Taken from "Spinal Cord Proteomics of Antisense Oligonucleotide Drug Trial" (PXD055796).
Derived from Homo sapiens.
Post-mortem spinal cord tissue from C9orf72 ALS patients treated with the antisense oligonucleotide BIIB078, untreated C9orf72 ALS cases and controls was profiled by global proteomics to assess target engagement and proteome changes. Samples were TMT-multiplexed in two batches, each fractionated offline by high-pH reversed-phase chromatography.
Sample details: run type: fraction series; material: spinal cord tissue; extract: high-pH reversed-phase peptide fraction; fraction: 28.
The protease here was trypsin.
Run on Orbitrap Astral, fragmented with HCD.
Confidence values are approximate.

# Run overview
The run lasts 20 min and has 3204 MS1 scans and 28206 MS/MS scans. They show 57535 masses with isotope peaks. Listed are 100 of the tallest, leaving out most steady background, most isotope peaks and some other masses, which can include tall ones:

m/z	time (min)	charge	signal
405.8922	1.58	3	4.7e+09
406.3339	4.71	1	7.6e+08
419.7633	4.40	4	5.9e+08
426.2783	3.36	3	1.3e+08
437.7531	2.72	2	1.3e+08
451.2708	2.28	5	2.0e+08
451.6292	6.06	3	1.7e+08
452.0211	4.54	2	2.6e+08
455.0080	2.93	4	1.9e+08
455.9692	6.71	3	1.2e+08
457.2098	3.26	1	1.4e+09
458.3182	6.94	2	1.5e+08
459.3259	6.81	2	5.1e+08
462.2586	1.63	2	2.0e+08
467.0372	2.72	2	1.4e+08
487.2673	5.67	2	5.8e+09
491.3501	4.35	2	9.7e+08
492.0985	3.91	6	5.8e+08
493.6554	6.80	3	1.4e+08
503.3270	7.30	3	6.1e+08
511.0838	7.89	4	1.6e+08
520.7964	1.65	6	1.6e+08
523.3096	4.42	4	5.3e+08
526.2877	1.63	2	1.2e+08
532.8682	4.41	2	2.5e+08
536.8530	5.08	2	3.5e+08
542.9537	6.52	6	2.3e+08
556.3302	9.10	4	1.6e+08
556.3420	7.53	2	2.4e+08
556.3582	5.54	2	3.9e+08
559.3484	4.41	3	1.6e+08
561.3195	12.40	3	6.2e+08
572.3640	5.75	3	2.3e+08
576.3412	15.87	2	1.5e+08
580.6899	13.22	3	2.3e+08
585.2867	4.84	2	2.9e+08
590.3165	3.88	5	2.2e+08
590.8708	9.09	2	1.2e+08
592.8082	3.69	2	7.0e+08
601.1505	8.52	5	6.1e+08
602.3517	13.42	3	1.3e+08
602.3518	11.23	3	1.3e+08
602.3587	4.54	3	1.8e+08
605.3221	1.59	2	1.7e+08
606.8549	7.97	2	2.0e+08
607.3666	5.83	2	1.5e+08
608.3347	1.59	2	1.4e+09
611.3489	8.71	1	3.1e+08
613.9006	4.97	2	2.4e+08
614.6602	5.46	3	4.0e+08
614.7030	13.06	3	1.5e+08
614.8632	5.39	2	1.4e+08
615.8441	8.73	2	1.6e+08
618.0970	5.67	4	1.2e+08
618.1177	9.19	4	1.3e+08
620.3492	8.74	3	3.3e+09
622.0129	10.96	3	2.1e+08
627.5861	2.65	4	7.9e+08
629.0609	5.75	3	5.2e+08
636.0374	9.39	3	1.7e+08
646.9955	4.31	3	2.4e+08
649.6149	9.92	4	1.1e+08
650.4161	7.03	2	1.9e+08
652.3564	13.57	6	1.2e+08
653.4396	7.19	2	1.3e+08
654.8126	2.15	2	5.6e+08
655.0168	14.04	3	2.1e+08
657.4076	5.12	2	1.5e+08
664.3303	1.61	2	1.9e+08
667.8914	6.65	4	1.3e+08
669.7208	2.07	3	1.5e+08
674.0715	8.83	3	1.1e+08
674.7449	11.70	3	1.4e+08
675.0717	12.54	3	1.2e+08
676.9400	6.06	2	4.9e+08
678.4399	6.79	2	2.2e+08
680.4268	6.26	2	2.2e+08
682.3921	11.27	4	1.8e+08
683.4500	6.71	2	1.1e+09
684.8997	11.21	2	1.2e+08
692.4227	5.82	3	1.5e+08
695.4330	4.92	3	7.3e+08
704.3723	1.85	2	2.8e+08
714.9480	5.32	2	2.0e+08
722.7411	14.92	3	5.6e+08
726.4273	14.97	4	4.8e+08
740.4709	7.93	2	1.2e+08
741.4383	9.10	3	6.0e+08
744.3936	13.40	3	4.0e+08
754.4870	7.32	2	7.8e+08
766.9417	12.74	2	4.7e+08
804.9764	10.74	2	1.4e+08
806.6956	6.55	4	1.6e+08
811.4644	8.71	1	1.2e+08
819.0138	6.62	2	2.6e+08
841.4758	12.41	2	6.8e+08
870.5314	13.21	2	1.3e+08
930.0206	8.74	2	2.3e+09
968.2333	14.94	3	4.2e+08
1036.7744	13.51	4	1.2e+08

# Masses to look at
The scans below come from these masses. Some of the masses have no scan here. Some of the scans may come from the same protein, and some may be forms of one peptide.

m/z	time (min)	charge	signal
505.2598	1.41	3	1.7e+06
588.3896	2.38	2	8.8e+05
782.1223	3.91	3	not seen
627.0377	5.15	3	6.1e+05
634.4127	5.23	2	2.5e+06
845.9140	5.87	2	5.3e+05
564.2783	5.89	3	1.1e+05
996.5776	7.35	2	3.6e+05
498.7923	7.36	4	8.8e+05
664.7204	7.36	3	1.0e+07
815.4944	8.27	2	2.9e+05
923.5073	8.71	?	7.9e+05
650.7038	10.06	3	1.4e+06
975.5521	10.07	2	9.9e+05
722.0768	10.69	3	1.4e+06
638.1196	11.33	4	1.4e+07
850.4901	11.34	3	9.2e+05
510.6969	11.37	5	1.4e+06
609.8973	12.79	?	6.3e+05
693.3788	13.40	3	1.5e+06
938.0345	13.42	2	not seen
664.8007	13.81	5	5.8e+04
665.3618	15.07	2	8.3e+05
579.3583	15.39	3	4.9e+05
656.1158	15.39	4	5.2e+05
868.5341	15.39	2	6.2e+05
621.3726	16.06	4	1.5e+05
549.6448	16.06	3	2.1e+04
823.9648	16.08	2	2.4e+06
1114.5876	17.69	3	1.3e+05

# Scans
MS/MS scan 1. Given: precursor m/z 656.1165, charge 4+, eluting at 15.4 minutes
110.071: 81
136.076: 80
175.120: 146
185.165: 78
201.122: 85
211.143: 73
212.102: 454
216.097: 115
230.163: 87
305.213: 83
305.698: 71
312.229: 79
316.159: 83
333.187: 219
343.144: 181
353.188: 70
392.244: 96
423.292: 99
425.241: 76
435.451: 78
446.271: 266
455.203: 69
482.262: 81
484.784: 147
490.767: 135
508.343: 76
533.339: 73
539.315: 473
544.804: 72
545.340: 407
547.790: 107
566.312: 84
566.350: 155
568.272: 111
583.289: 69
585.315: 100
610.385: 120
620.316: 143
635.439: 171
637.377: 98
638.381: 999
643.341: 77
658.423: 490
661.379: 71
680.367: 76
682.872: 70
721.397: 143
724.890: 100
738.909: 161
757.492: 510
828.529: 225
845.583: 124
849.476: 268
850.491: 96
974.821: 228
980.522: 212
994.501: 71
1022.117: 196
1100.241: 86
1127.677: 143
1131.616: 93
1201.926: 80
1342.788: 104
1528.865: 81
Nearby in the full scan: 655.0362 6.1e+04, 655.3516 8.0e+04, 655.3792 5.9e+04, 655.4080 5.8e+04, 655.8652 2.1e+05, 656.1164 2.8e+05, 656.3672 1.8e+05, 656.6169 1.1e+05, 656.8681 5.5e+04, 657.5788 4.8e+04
Candidate peptides: none found

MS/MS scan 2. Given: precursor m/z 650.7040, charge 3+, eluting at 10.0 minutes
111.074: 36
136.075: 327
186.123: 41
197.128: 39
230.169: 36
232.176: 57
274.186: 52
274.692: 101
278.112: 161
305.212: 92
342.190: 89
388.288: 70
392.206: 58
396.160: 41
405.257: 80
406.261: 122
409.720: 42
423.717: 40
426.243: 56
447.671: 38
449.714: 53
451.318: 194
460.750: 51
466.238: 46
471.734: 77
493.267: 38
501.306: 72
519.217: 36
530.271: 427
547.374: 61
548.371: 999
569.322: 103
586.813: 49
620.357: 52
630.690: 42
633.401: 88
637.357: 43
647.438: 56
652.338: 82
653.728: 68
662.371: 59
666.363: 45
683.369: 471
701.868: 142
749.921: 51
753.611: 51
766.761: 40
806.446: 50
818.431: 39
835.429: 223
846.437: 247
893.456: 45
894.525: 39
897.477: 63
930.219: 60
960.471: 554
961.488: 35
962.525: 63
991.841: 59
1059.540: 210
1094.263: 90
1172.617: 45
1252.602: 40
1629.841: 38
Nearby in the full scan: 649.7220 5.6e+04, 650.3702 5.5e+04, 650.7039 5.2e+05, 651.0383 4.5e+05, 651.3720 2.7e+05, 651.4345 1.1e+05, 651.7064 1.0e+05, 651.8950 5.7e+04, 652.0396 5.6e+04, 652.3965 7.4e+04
Candidate peptides:
1. [+304.2071]-TYNYNVLMVPK[+304.2071] (0.99)
From: Band 3 anion transport protein (SLC4A1, P02730)
Peaks accounted for: imm(Y) 136.08, internal-VP 197.13, y2++ 274.69, internal-YN 278.11, tag ion 305.21, b1+ 406.26, y1+ 451.32, y2+ 548.37, b2+ 569.32, y3+ 647.44, b3+ 683.37, a4+ 818.43, b4+ 846.44, b5+ 960.47, b6+ 1059.54, b7+ 1172.62

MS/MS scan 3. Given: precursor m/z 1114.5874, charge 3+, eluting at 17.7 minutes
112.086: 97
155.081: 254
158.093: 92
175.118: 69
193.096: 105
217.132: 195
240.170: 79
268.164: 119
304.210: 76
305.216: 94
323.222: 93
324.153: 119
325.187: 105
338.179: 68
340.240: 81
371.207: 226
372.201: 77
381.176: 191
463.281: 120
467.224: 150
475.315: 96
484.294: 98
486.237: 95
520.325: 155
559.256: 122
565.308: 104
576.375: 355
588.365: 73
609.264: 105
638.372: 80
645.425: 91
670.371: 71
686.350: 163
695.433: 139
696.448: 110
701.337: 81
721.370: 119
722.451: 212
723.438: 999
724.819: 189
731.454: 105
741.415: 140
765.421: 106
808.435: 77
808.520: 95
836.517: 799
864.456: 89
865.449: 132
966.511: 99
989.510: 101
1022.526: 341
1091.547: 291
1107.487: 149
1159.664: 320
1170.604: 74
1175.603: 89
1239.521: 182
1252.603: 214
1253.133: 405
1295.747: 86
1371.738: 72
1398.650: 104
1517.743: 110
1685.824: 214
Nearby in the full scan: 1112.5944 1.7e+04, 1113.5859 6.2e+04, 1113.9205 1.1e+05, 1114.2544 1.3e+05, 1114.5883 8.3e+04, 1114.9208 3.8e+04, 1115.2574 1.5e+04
Candidate peptides:
1. [+304.2071]-GTLFLPPEPGPFPGIVDMFGTGGGLLEYR as its M+3 isotope (0.90)
From: Acyl-coenzyme A thioesterase 1 (ACOT1, Q86TX2) (or a close relative)
Peaks accounted for: imm(R-NH3) 112.09, y1-NH3+ 158.09, y1+ 175.12, internal-PGI 268.16, tag ion 305.22, internal-PPE 324.15, y2+ 338.18, internal-PEPG 381.18, b2+ 463.28, y3+ 467.22, b3+ 576.38, b4+ 723.44, a5+ 808.52, b5+ 836.52, y8+ 864.46, y10+ 1022.53, b8+ 1159.66, b10-H2O+ 1295.75, y13-NH3+ 1398.65

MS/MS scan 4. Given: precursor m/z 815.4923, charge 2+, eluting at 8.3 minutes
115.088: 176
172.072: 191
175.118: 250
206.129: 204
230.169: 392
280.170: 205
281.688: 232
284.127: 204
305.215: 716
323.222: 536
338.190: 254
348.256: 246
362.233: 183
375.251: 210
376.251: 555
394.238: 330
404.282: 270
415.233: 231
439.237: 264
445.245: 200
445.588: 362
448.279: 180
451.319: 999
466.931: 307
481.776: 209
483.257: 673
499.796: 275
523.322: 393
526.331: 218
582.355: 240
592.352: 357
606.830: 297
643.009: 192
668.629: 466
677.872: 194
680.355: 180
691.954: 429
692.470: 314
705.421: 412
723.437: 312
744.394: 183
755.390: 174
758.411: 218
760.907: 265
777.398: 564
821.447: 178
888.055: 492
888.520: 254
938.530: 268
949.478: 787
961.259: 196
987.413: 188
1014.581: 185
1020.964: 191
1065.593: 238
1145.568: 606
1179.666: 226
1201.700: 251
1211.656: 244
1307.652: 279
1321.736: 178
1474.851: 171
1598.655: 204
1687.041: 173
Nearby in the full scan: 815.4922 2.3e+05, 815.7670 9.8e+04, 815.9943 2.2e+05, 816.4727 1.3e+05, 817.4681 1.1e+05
Candidate peptides:
1. [+304.2071]-AFSISQLQK[+304.2071] (0.95)
From: Cytochrome P450 7B1 (CYP7B1, O75881)
Peaks accounted for: tag ion 305.22, a1+ 348.26, b1+ 376.25, y1+ 451.32, b2+ 523.32, a3+ 582.36, b3-H2O+ 592.35, y3+ 692.47, b4-H2O+ 705.42, b4+ 723.44, b6+ 938.53, b8+ 1179.67

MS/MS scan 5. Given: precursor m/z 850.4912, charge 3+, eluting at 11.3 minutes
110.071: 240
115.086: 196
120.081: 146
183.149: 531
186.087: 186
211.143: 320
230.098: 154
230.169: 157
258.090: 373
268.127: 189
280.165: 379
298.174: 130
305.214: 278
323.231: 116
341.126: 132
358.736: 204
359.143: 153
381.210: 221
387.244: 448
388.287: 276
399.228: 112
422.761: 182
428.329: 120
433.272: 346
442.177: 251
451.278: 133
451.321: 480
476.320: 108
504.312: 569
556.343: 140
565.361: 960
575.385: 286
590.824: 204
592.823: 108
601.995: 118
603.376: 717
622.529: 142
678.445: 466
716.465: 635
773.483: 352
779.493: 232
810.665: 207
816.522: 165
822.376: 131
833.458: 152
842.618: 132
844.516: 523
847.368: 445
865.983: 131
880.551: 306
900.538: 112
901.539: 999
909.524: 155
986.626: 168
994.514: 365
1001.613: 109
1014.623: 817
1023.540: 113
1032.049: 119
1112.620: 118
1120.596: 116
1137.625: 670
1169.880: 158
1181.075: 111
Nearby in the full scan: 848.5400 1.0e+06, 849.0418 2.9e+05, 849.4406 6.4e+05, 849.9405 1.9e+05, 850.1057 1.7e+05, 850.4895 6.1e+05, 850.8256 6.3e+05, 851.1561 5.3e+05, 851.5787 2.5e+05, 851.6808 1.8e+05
Candidate peptides:
1. [+304.2071]-QAVLGAGLPISTPC[+57.0215]TTINK[+304.2071] (0.99)
From: Acetyl-CoA acetyltransferase, mitochondrial (ACAT1, P24752)
Peaks accounted for: internal-LP-CO 183.15, internal-GAG 186.09, internal-LP 211.14, internal-PC[+57.0215] 258.09, internal-PIS-H2O 280.17, internal-PIS 298.17, tag ion 305.21, b1+ 433.27, y1+ 451.32, a2+ 476.32, b2+ 504.31, y2+ 565.36, a3+ 575.39, b3+ 603.38, y3+ 678.45, b4+ 716.47, b5+ 773.48, y4+ 779.49, a6+ 816.52, b6+ 844.52, y5+ 880.55, b7+ 901.54, a8+ 986.63, b8+ 1014.62, y6-NH3+ 1023.54, y7-NH3+ 1120.60, y7+ 1137.63

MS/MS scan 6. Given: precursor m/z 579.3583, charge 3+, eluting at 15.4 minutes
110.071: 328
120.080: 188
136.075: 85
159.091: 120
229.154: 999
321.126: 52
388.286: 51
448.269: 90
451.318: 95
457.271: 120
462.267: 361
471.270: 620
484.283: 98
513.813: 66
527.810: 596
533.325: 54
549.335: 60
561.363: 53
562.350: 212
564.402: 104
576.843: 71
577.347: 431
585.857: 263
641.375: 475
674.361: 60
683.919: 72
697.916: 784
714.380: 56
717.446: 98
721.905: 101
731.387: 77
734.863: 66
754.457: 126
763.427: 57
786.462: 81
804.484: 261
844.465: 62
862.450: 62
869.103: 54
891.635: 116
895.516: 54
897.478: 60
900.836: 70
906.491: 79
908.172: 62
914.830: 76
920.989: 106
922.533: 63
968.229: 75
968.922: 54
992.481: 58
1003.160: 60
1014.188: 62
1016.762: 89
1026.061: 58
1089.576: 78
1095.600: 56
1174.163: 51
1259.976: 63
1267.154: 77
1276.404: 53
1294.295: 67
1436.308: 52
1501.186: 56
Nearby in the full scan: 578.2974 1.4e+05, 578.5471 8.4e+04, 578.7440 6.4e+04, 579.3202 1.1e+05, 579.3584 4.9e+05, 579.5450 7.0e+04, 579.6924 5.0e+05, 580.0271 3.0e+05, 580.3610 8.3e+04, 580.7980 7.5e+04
Candidate peptides:
1. [+304.2071]-EVLASHLVQLIPI (0.99)
From: Transportin-2 (TNPO2, O14787)
Peaks accounted for: imm(H) 110.07, y2+ 229.15, b6-H2O++ 462.27, b6++ 471.27, b7++ 527.81, b2+ 533.33, b8++ 577.35, b9++ 641.38, b10++ 697.92, b4+ 717.45, b11++ 754.46, b5-H2O+ 786.46, b5+ 804.48

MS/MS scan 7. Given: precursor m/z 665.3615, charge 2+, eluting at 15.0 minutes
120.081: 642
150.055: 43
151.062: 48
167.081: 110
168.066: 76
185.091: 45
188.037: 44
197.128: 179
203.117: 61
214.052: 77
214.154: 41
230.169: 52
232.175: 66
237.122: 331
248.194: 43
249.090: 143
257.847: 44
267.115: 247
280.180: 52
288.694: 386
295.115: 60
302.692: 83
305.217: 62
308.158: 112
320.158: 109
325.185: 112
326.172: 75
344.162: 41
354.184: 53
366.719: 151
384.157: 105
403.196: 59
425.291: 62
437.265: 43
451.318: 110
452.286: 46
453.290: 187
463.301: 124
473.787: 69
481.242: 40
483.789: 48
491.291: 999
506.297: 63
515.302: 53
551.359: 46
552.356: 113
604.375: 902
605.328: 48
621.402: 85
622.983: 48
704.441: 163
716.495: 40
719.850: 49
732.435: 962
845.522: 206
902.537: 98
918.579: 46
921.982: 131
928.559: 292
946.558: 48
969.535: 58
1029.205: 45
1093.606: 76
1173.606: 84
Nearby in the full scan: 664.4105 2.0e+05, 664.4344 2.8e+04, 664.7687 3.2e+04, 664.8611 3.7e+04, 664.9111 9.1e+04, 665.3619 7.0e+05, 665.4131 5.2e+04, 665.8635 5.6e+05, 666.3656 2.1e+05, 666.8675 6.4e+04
Candidate peptides:
1. [+304.2071]-WLQLTM[+15.9949]FA (0.99)
From: Calpain-1 catalytic subunit (CAPN1, P07384)
Peaks accounted for: imm(F) 120.08, y2+ 237.12, internal-TM[+15.9949] 249.09, y3-CH4SO+ 320.16, y3+ 384.16, a1+ 463.30, b1+ 491.29, b2+ 604.38, a3+ 704.44, b3+ 732.44, b4+ 845.52, b5-H2O+ 928.56, b5+ 946.56, b6+ 1093.61

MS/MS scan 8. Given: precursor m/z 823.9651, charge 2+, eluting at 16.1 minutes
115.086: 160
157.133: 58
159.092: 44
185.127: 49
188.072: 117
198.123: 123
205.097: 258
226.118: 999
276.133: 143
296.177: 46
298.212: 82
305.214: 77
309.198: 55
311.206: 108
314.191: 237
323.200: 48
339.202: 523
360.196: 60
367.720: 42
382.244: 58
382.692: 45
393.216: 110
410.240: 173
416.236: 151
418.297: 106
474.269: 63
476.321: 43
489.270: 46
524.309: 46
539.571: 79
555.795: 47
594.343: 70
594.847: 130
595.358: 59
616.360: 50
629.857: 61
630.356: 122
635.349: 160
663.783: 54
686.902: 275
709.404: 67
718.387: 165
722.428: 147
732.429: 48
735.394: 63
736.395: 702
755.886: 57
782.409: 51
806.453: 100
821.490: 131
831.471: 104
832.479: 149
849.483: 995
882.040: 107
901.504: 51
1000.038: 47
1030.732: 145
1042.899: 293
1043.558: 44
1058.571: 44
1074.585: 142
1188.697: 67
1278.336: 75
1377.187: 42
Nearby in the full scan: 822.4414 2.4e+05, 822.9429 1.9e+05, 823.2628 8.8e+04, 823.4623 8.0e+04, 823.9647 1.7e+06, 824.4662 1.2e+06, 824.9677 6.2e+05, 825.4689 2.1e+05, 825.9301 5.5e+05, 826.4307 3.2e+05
Candidate peptides:
1. [+304.2071]-LGC[+57.0215]TLPQLAIAW (0.99)
From: Voltage-gated potassium channel subunit beta-2 (KCNAB2, Q13303)
Peaks accounted for: imm(W) 159.09, y1+ 205.10, y2+ 276.13, internal-LAI 298.21, tag ion 305.21, internal-LPQ 339.20, internal-PQLA 410.24, b1+ 418.30, b3+ 635.35, b4-H2O+ 718.39, b4+ 736.40, a5+ 821.49, b5-H2O+ 831.47, b5+ 849.48, b7+ 1074.59

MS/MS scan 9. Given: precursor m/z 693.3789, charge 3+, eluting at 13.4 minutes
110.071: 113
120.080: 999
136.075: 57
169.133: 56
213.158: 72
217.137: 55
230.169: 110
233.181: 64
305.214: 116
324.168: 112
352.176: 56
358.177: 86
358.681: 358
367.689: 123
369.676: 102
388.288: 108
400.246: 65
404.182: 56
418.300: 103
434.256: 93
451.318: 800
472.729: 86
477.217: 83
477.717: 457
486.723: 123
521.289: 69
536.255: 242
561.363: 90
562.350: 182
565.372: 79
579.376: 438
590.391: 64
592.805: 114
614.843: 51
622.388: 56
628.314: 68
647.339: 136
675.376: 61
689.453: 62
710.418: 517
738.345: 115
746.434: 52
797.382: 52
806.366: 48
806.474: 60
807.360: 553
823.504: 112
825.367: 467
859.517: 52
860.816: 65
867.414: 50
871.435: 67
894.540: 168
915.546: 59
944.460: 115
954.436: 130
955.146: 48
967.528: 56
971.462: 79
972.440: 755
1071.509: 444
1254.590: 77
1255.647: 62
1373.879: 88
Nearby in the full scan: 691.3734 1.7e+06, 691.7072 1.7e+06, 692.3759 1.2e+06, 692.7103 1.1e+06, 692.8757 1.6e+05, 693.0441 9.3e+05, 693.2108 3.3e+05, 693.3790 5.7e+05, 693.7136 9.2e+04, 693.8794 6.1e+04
Candidate peptides:
1. [+304.2071]-ESGC[+57.0215]SFVLALMQK[+304.2071] (0.99)
From: Calpain-1 catalytic subunit (CAPN1, P07384)
Peaks accounted for: imm(F) 120.08, internal-VL 213.16, tag ion 305.21, b1+ 434.26, y1+ 451.32, b2+ 521.29, y2-NH3+ 562.35, y2+ 579.38, y3+ 710.42, b4+ 738.35, a5+ 797.38, y4-NH3+ 806.47, b5-H2O+ 807.36, y4+ 823.50, b5+ 825.37, y5+ 894.54, b6-H2O+ 954.44, b6+ 972.44, b7+ 1071.51

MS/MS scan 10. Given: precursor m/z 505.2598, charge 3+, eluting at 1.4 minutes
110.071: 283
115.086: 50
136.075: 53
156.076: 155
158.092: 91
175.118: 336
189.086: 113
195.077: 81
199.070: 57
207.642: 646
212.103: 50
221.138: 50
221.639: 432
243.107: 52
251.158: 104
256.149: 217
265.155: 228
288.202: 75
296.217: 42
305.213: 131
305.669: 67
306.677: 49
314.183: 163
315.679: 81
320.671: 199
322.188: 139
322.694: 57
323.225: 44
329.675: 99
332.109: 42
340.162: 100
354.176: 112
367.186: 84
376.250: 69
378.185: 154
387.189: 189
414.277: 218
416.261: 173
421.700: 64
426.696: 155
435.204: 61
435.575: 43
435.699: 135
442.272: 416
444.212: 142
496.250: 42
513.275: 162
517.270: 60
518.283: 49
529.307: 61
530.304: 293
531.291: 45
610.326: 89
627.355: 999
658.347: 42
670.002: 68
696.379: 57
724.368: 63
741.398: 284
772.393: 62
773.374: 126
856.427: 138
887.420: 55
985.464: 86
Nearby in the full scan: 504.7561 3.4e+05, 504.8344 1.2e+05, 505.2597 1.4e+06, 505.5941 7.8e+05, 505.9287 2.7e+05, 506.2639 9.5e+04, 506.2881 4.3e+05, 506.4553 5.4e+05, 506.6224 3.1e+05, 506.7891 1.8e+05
Candidate peptides:
1. [+304.2071]-HSEDNPNQIR (0.99)
From: Dystrophin (DMD, P11532)
Peaks accounted for: imm(H) 110.07, y1-NH3+ 158.09, y1+ 175.12, internal-NP 212.10, b1++ 221.64, internal-NQ 243.11, b2-H2O++ 256.15, b2++ 265.16, y2+ 288.20, tag ion 305.21, y5-NH3++ 305.67, y5++ 314.18, b3-H2O++ 320.67, b3++ 329.68, internal-SED 332.11, internal-PNQ 340.16, b4-H2O++ 378.19, b4++ 387.19, a1+ 414.28, y3+ 416.26, b5-H2O++ 435.20, b5-NH3++ 435.70, b1+ 442.27, b5++ 444.21, y4-NH3+ 513.28, b2+ 529.31, y4+ 530.30, y5-NH3+ 610.33, y5+ 627.36, b3+ 658.35, y6-NH3+ 724.37, y6+ 741.40, b4+ 773.37, y7+ 856.43, b5+ 887.42, y8+ 985.46

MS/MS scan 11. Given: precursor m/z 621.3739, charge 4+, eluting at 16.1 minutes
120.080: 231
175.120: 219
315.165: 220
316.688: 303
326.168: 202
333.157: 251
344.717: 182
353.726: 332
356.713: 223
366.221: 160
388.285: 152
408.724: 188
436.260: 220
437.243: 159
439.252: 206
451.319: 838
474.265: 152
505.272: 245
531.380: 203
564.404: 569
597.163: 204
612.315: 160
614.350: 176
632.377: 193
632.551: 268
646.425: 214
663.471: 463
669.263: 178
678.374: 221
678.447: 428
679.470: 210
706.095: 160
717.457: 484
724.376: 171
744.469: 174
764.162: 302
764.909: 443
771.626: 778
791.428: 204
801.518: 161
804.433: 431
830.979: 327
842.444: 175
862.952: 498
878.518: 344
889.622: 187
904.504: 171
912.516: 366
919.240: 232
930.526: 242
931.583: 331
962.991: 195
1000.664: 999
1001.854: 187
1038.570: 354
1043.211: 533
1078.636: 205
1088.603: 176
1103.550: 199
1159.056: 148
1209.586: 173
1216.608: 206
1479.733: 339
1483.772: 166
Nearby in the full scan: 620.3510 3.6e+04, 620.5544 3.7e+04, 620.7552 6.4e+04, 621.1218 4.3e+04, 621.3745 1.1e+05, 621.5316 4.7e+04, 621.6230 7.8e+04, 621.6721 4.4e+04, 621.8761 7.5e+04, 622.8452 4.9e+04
Candidate peptides:
1. [+304.2071]-LIEGLTFQGLNSLEVLK[+304.2071] (0.90)
From: Leucine-rich repeats and immunoglobulin-like domains protein 1 (LRIG1, Q96JA1)
Peaks accounted for: imm(F) 120.08, y1+ 451.32, b2+ 531.38, y2+ 564.40, y3+ 663.47, b4+ 717.46, b6+ 931.58, b7+ 1078.64

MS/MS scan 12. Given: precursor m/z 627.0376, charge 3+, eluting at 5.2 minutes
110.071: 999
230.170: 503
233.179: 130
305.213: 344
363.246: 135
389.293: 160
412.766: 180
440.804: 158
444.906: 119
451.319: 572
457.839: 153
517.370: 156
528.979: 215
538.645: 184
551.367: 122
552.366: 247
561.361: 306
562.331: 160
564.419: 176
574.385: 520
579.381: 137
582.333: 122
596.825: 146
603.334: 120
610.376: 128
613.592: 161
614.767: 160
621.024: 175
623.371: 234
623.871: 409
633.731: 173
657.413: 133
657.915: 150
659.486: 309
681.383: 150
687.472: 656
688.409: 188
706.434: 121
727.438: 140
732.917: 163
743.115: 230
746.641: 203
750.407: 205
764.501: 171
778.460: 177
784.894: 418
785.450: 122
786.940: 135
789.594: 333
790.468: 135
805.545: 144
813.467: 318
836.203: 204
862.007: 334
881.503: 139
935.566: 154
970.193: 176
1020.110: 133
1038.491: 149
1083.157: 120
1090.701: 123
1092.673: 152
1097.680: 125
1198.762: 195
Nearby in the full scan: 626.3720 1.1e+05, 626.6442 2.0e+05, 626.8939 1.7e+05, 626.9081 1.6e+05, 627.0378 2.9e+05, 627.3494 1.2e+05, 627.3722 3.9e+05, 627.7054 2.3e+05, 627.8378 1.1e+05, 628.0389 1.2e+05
Candidate peptides:
1. [+304.2071]-LVGIHQNGGFTK[+304.2071] (0.99)
From: Protein wntless homolog (WLS, Q5T9L3)
Peaks accounted for: imm(H) 110.07, tag ion 305.21, b5++ 412.77, y1+ 451.32, b2+ 517.37, y2+ 552.37, b8++ 562.33, b3+ 574.39, b9-NH3++ 582.33, y8++ 596.83, p-H2O+++ 621.02, b4+ 687.47, y5+ 813.47, b6-NH3+ 935.57

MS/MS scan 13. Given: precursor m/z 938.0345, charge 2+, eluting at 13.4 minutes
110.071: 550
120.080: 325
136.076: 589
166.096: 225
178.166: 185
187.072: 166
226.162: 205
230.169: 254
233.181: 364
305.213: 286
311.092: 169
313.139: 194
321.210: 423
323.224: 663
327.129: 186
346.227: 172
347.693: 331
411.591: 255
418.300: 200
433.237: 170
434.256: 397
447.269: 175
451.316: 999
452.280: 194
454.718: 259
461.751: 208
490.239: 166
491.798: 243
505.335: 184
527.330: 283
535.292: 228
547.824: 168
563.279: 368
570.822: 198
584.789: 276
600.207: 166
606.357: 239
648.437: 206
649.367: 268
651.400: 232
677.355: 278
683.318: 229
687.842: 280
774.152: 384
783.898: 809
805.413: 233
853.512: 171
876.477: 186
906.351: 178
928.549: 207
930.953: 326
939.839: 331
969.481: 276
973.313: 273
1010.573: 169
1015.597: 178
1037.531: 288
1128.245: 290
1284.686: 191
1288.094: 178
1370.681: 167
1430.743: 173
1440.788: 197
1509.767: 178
Candidate peptides:
1. [+304.2071]-EGWQYLFPVK[+304.2071] (0.90)
From: Zinc finger FYVE domain-containing protein 26 (ZFYVE26, Q68DK2)
Peaks accounted for: imm(F) 120.08, imm(Y) 136.08, tag ion 305.21, b1+ 434.26, y1+ 451.32, a3+ 649.37, b3+ 677.36, b4+ 805.41

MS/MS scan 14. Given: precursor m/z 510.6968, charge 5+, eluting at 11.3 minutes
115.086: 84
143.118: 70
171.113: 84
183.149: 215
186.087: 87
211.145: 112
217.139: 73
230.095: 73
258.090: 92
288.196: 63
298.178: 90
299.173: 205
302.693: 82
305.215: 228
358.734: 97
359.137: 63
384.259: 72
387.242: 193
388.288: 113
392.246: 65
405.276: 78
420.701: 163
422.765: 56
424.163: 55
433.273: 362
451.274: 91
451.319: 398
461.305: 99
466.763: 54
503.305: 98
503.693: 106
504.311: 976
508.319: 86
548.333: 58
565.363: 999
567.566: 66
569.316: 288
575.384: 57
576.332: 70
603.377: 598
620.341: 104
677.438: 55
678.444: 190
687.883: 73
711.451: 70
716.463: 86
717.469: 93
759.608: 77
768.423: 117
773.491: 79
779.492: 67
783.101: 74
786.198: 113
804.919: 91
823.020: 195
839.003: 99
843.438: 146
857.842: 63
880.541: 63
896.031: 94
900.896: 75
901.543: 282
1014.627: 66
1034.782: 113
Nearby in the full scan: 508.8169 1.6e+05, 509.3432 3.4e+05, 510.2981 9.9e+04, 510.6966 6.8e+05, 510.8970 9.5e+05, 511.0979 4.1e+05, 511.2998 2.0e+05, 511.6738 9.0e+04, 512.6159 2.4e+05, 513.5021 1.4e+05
The same neutral mass as scan 5, in a different charge state and at about the same time. Recurring here: scan 5's b5+, b7+, b8+, y1+, y2+, y3+, y4+ and y5+.
Candidate peptides:
1. [+304.2071]-QAVLGAGLPISTPC[+57.0215]TTINK[+304.2071] (0.99)
From: Acetyl-CoA acetyltransferase, mitochondrial (ACAT1, P24752)
Peaks accounted for: internal-AV-CO 143.12, internal-AV 171.11, internal-LP-CO 183.15, internal-GAG 186.09, internal-LP 211.15, internal-PC[+57.0215]-CO 230.10, internal-PC[+57.0215] 258.09, internal-PIS 298.18, internal-LGAG 299.17, tag ion 305.22, internal-TPC[+57.0215] 359.14, a1+ 405.28, b1+ 433.27, y1+ 451.32, b2+ 504.31, y2-NH3+ 548.33, y2+ 565.36, y7++ 569.32, a3+ 575.38, b3+ 603.38, y3+ 678.44, b4+ 716.46, y11++ 768.42, b5+ 773.49, y4+ 779.49, y5+ 880.54, b7+ 901.54, b8+ 1014.63

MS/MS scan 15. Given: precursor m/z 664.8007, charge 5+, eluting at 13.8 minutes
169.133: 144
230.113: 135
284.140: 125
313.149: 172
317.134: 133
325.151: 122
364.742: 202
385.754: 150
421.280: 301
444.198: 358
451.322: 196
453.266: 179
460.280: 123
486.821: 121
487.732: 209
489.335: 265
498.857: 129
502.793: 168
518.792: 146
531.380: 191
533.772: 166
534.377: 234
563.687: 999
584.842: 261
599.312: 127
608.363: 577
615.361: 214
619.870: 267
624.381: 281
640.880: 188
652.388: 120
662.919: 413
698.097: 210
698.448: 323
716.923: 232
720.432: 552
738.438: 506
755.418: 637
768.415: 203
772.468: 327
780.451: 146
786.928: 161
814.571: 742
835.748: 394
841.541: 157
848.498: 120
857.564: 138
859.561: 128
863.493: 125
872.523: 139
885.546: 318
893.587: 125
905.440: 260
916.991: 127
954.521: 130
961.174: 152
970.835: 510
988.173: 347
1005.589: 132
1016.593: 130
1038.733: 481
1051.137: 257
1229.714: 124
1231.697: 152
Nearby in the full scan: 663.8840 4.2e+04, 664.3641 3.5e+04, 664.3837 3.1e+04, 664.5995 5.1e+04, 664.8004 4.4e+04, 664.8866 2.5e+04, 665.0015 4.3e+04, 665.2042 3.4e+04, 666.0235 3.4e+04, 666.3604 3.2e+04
Candidate peptides:
1. [+304.2071]-LLTESVNSVIAQAPPVAQEALK[+304.2071]K[+304.2071] as its M+1 isotope (0.55)
2. other (0.45)
From: Dystrophin (DMD, P11532), if the peptide is right
Peaks accounted for: y1+ 451.32, y3++ 498.86, b2+ 531.38, y4++ 534.38, y10+++ 563.69, y6++ 662.92, y7++ 698.45, b5+ 848.50, b9-H2O+ 1229.71

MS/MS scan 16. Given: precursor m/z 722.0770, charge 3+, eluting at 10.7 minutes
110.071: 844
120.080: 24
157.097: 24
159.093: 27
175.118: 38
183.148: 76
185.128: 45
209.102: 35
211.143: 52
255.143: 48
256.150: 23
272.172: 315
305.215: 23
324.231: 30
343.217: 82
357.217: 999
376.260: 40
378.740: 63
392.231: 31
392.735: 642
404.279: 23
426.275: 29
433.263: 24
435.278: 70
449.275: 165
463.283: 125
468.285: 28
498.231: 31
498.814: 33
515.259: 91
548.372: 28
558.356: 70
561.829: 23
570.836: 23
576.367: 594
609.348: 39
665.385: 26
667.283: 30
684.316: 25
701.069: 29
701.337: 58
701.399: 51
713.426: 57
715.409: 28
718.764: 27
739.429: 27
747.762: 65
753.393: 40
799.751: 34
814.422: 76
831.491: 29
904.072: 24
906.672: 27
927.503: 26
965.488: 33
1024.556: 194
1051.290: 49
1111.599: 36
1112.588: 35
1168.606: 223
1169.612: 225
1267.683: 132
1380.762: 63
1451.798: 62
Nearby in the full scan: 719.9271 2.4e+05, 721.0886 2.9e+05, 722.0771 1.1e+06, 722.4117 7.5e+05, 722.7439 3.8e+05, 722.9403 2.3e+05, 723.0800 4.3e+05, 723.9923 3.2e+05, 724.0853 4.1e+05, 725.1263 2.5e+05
Candidate peptides:
1. [+304.2071]-ASLHALVGSPIIWGGEPR (0.99)
From: Acyl-coenzyme A thioesterase 1 (ACOT1, Q86TX2) (or a close relative)
Peaks accounted for: imm(H) 110.07, internal-VG 157.10, imm(W) 159.09, y1+ 175.12, internal-PI-CO 183.15, internal-AL 185.13, internal-HA 209.10, internal-PI 211.14, y2-NH3+ 255.14, y2+ 272.17, tag ion 305.22, b4++ 357.22, b5++ 392.74, b6++ 449.28, b2+ 463.28, y5-NH3+ 498.23, b7++ 498.81, y5+ 515.26, a3+ 548.37, b3-H2O+ 558.36, b9-H2O++ 561.83, b9++ 570.84, b3+ 576.37, y6-NH3+ 684.32, y6+ 701.34, b4+ 713.43, y7+ 814.42, y8+ 927.50, y9+ 1024.56, y10+ 1111.60, y11+ 1168.61, y11+ iso1 1169.61, y12+ 1267.68, y13+ 1380.76, y14+ 1451.80

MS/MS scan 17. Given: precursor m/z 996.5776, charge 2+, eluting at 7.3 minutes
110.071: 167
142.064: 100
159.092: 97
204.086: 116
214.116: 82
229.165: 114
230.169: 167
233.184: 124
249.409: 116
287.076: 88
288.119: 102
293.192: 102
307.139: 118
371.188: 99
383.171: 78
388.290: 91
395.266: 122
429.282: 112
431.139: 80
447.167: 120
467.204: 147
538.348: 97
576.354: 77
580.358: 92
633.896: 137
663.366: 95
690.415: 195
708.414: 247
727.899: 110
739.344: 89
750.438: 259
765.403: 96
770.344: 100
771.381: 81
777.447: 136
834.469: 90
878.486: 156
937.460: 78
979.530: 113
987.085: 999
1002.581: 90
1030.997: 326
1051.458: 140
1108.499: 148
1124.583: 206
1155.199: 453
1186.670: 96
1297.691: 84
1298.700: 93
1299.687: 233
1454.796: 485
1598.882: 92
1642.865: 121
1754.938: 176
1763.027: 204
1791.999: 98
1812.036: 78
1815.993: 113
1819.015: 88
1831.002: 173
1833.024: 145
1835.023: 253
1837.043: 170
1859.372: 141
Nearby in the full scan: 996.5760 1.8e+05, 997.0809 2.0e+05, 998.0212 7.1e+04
Candidate peptides:
1. [+304.2071]-NGTLPWLRPDSK[+304.2071] (0.90)
From: S-adenosylmethionine synthase isoform type-2 (MAT2A, P31153)
Peaks accounted for: imm(W) 159.09, y2+ 538.35, b4+ 690.42, y9++ 708.41, b10++ 727.90, y4+ 750.44, y6-NH3+ 1002.58, b10+ 1454.80

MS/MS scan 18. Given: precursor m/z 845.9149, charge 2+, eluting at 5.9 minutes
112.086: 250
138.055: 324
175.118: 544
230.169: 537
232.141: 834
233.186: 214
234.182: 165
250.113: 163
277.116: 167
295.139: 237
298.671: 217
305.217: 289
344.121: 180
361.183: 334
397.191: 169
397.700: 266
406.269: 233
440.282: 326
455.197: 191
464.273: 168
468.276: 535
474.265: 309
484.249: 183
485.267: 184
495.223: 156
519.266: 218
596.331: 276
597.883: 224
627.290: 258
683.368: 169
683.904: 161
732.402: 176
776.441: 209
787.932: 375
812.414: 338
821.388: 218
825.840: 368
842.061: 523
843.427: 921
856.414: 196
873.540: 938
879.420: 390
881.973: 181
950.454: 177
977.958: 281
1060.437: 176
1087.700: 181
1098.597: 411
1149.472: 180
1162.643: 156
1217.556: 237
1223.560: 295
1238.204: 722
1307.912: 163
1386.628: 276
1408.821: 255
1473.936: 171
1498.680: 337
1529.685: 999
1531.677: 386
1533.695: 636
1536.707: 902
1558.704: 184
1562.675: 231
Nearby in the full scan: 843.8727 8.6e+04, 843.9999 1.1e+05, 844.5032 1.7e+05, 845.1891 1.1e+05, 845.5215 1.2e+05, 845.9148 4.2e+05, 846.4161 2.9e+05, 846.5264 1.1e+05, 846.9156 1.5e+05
Candidate peptides:
1. [+304.2071]-YQSEFEEIEGR (0.99)
From: Dystrophin (DMD, P11532)
Peaks accounted for: imm(R-NH3) 112.09, y1+ 175.12, y2+ 232.14, y3+ 361.18, a1+ 440.28, b1+ 468.28, y4+ 474.27, b2+ 596.33, b3+ 683.37, b4+ 812.41, y7+ 879.42, b7+ 1217.56, y10+ 1223.56, b10-H2O+ 1498.68

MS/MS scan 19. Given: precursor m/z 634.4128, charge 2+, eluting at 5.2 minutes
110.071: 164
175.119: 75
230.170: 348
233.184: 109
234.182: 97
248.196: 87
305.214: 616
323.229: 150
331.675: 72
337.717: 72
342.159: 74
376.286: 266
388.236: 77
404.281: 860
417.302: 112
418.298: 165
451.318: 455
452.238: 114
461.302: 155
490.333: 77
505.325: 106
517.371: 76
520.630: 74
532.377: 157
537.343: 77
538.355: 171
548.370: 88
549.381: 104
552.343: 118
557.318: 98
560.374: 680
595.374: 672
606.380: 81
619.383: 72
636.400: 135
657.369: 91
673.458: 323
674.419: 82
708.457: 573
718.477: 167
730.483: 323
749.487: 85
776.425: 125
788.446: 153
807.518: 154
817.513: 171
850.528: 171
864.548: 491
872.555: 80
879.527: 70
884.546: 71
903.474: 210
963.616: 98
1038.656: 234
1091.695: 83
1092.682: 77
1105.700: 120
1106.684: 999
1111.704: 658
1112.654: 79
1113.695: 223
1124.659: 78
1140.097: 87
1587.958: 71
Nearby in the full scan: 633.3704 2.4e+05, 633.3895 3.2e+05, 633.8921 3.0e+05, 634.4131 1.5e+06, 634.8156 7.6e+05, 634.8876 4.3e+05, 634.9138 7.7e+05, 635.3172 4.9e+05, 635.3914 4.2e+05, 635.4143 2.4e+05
Candidate peptides:
1. [+304.2071]-VGGIVSK[+304.2071] (0.25)
2. other (0.75)
From: Putative ribosomal protein eL43-like (RPL37AP8, A6NKH3), if the peptide is right
Peaks accounted for: tag ion 305.21, a1+ 376.29, b1+ 404.28, y1+ 451.32, b2+ 461.30, a3+ 490.33, y2+ 538.36, b5+ 730.48, y5+ 807.52, b6+ 817.51, y6+ 864.55

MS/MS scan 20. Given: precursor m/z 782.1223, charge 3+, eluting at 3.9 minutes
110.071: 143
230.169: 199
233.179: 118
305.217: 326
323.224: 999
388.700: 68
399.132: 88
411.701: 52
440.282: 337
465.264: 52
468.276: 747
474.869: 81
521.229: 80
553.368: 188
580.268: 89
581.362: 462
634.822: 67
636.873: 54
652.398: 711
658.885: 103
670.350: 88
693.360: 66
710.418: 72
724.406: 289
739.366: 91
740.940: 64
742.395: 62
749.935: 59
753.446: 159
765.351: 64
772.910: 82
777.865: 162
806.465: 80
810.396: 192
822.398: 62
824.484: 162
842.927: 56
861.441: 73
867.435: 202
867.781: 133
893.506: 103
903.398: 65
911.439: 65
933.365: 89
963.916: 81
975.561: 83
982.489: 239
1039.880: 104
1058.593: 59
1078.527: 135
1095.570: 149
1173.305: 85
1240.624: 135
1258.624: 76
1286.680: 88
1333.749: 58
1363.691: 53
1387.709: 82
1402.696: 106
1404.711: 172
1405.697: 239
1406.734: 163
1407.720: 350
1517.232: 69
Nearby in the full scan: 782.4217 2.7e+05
Candidate peptides: not identified

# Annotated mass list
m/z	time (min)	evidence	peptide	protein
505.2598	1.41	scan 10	[+304.2071]-HSEDNPNQIR	DMD
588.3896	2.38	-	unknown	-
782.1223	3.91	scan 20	unknown	-
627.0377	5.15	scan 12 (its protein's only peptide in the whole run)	[+304.2071]-LVGIHQNGGFTK[+304.2071]	WLS (rests on one peptide)
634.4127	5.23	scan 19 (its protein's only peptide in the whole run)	[+304.2071]-VGGIVSK[+304.2071] (only a guess)	RPL37AP8, if the peptide is right (rests on one peptide)
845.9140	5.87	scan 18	[+304.2071]-YQSEFEEIEGR	DMD
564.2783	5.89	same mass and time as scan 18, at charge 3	[+304.2071]-YQSEFEEIEGR	DMD
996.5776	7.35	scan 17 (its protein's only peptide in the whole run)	[+304.2071]-NGTLPWLRPDSK[+304.2071]	MAT2A (rests on one peptide)
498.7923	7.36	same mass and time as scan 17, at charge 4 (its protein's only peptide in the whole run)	[+304.2071]-NGTLPWLRPDSK[+304.2071]	MAT2A (rests on one peptide)
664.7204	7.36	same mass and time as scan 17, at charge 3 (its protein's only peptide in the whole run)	[+304.2071]-NGTLPWLRPDSK[+304.2071]	MAT2A (rests on one peptide)
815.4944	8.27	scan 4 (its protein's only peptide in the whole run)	[+304.2071]-AFSISQLQK[+304.2071]	CYP7B1 (rests on one peptide)
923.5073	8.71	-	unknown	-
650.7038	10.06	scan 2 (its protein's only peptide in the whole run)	[+304.2071]-TYNYNVLMVPK[+304.2071]	SLC4A1 (rests on one peptide)
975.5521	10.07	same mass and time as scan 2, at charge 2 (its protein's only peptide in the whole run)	[+304.2071]-TYNYNVLMVPK[+304.2071]	SLC4A1 (rests on one peptide)
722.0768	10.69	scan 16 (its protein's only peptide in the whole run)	[+304.2071]-ASLHALVGSPIIWGGEPR	ACOT1 (or a close relative) (rests on one peptide)
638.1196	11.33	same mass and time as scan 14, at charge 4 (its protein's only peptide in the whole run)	[+304.2071]-QAVLGAGLPISTPC[+57.0215]TTINK[+304.2071]	ACAT1 (rests on one peptide)
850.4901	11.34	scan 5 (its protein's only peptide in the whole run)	[+304.2071]-QAVLGAGLPISTPC[+57.0215]TTINK[+304.2071]	ACAT1 (rests on one peptide)
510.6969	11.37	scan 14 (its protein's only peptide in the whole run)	[+304.2071]-QAVLGAGLPISTPC[+57.0215]TTINK[+304.2071]	ACAT1 (rests on one peptide)
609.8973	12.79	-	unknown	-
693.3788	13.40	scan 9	[+304.2071]-ESGC[+57.0215]SFVLALMQK[+304.2071]	CAPN1
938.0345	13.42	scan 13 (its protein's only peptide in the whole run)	[+304.2071]-EGWQYLFPVK[+304.2071]	ZFYVE26 (rests on one peptide)
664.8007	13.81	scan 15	[+304.2071]-LLTESVNSVIAQAPPVAQEALK[+304.2071]K[+304.2071] as its M+1 isotope (uncertain)	DMD, if the peptide is right
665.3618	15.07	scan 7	[+304.2071]-WLQLTM[+15.9949]FA	CAPN1
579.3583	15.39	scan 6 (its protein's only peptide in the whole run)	[+304.2071]-EVLASHLVQLIPI	TNPO2 (rests on one peptide)
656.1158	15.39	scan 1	unknown	-
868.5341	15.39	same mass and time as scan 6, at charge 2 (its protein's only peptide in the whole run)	[+304.2071]-EVLASHLVQLIPI	TNPO2 (rests on one peptide)
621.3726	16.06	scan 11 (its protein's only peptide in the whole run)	[+304.2071]-LIEGLTFQGLNSLEVLK[+304.2071]	LRIG1 (rests on one peptide)
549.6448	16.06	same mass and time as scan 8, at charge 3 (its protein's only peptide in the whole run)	[+304.2071]-LGC[+57.0215]TLPQLAIAW	KCNAB2 (rests on one peptide)
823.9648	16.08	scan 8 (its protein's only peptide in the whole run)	[+304.2071]-LGC[+57.0215]TLPQLAIAW	KCNAB2 (rests on one peptide)
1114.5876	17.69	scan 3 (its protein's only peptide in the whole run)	[+304.2071]-GTLFLPPEPGPFPGIVDMFGTGGGLLEYR as its M+3 isotope	ACOT1 (or a close relative) (rests on one peptide)

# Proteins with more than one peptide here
- Scans 3 and 16: 2 peptides of Acyl-coenzyme A thioesterase 1 (ACOT1, Q86TX2). These scans cover residues 146-174 and 372-389 of its 421 residues. Each could also come from a close relative.
- Scans 7 and 9: 2 peptides of Calpain-1 catalytic subunit (CAPN1, P07384). These scans cover residues 414-426 and 707-714 of its 714 residues.
- Scans 10 and 18: 2 peptides of Dystrophin (DMD, P11532). These scans cover residues 1018-1028 and 1315-1324 of its 3685 residues. Scan 15 may belong here too.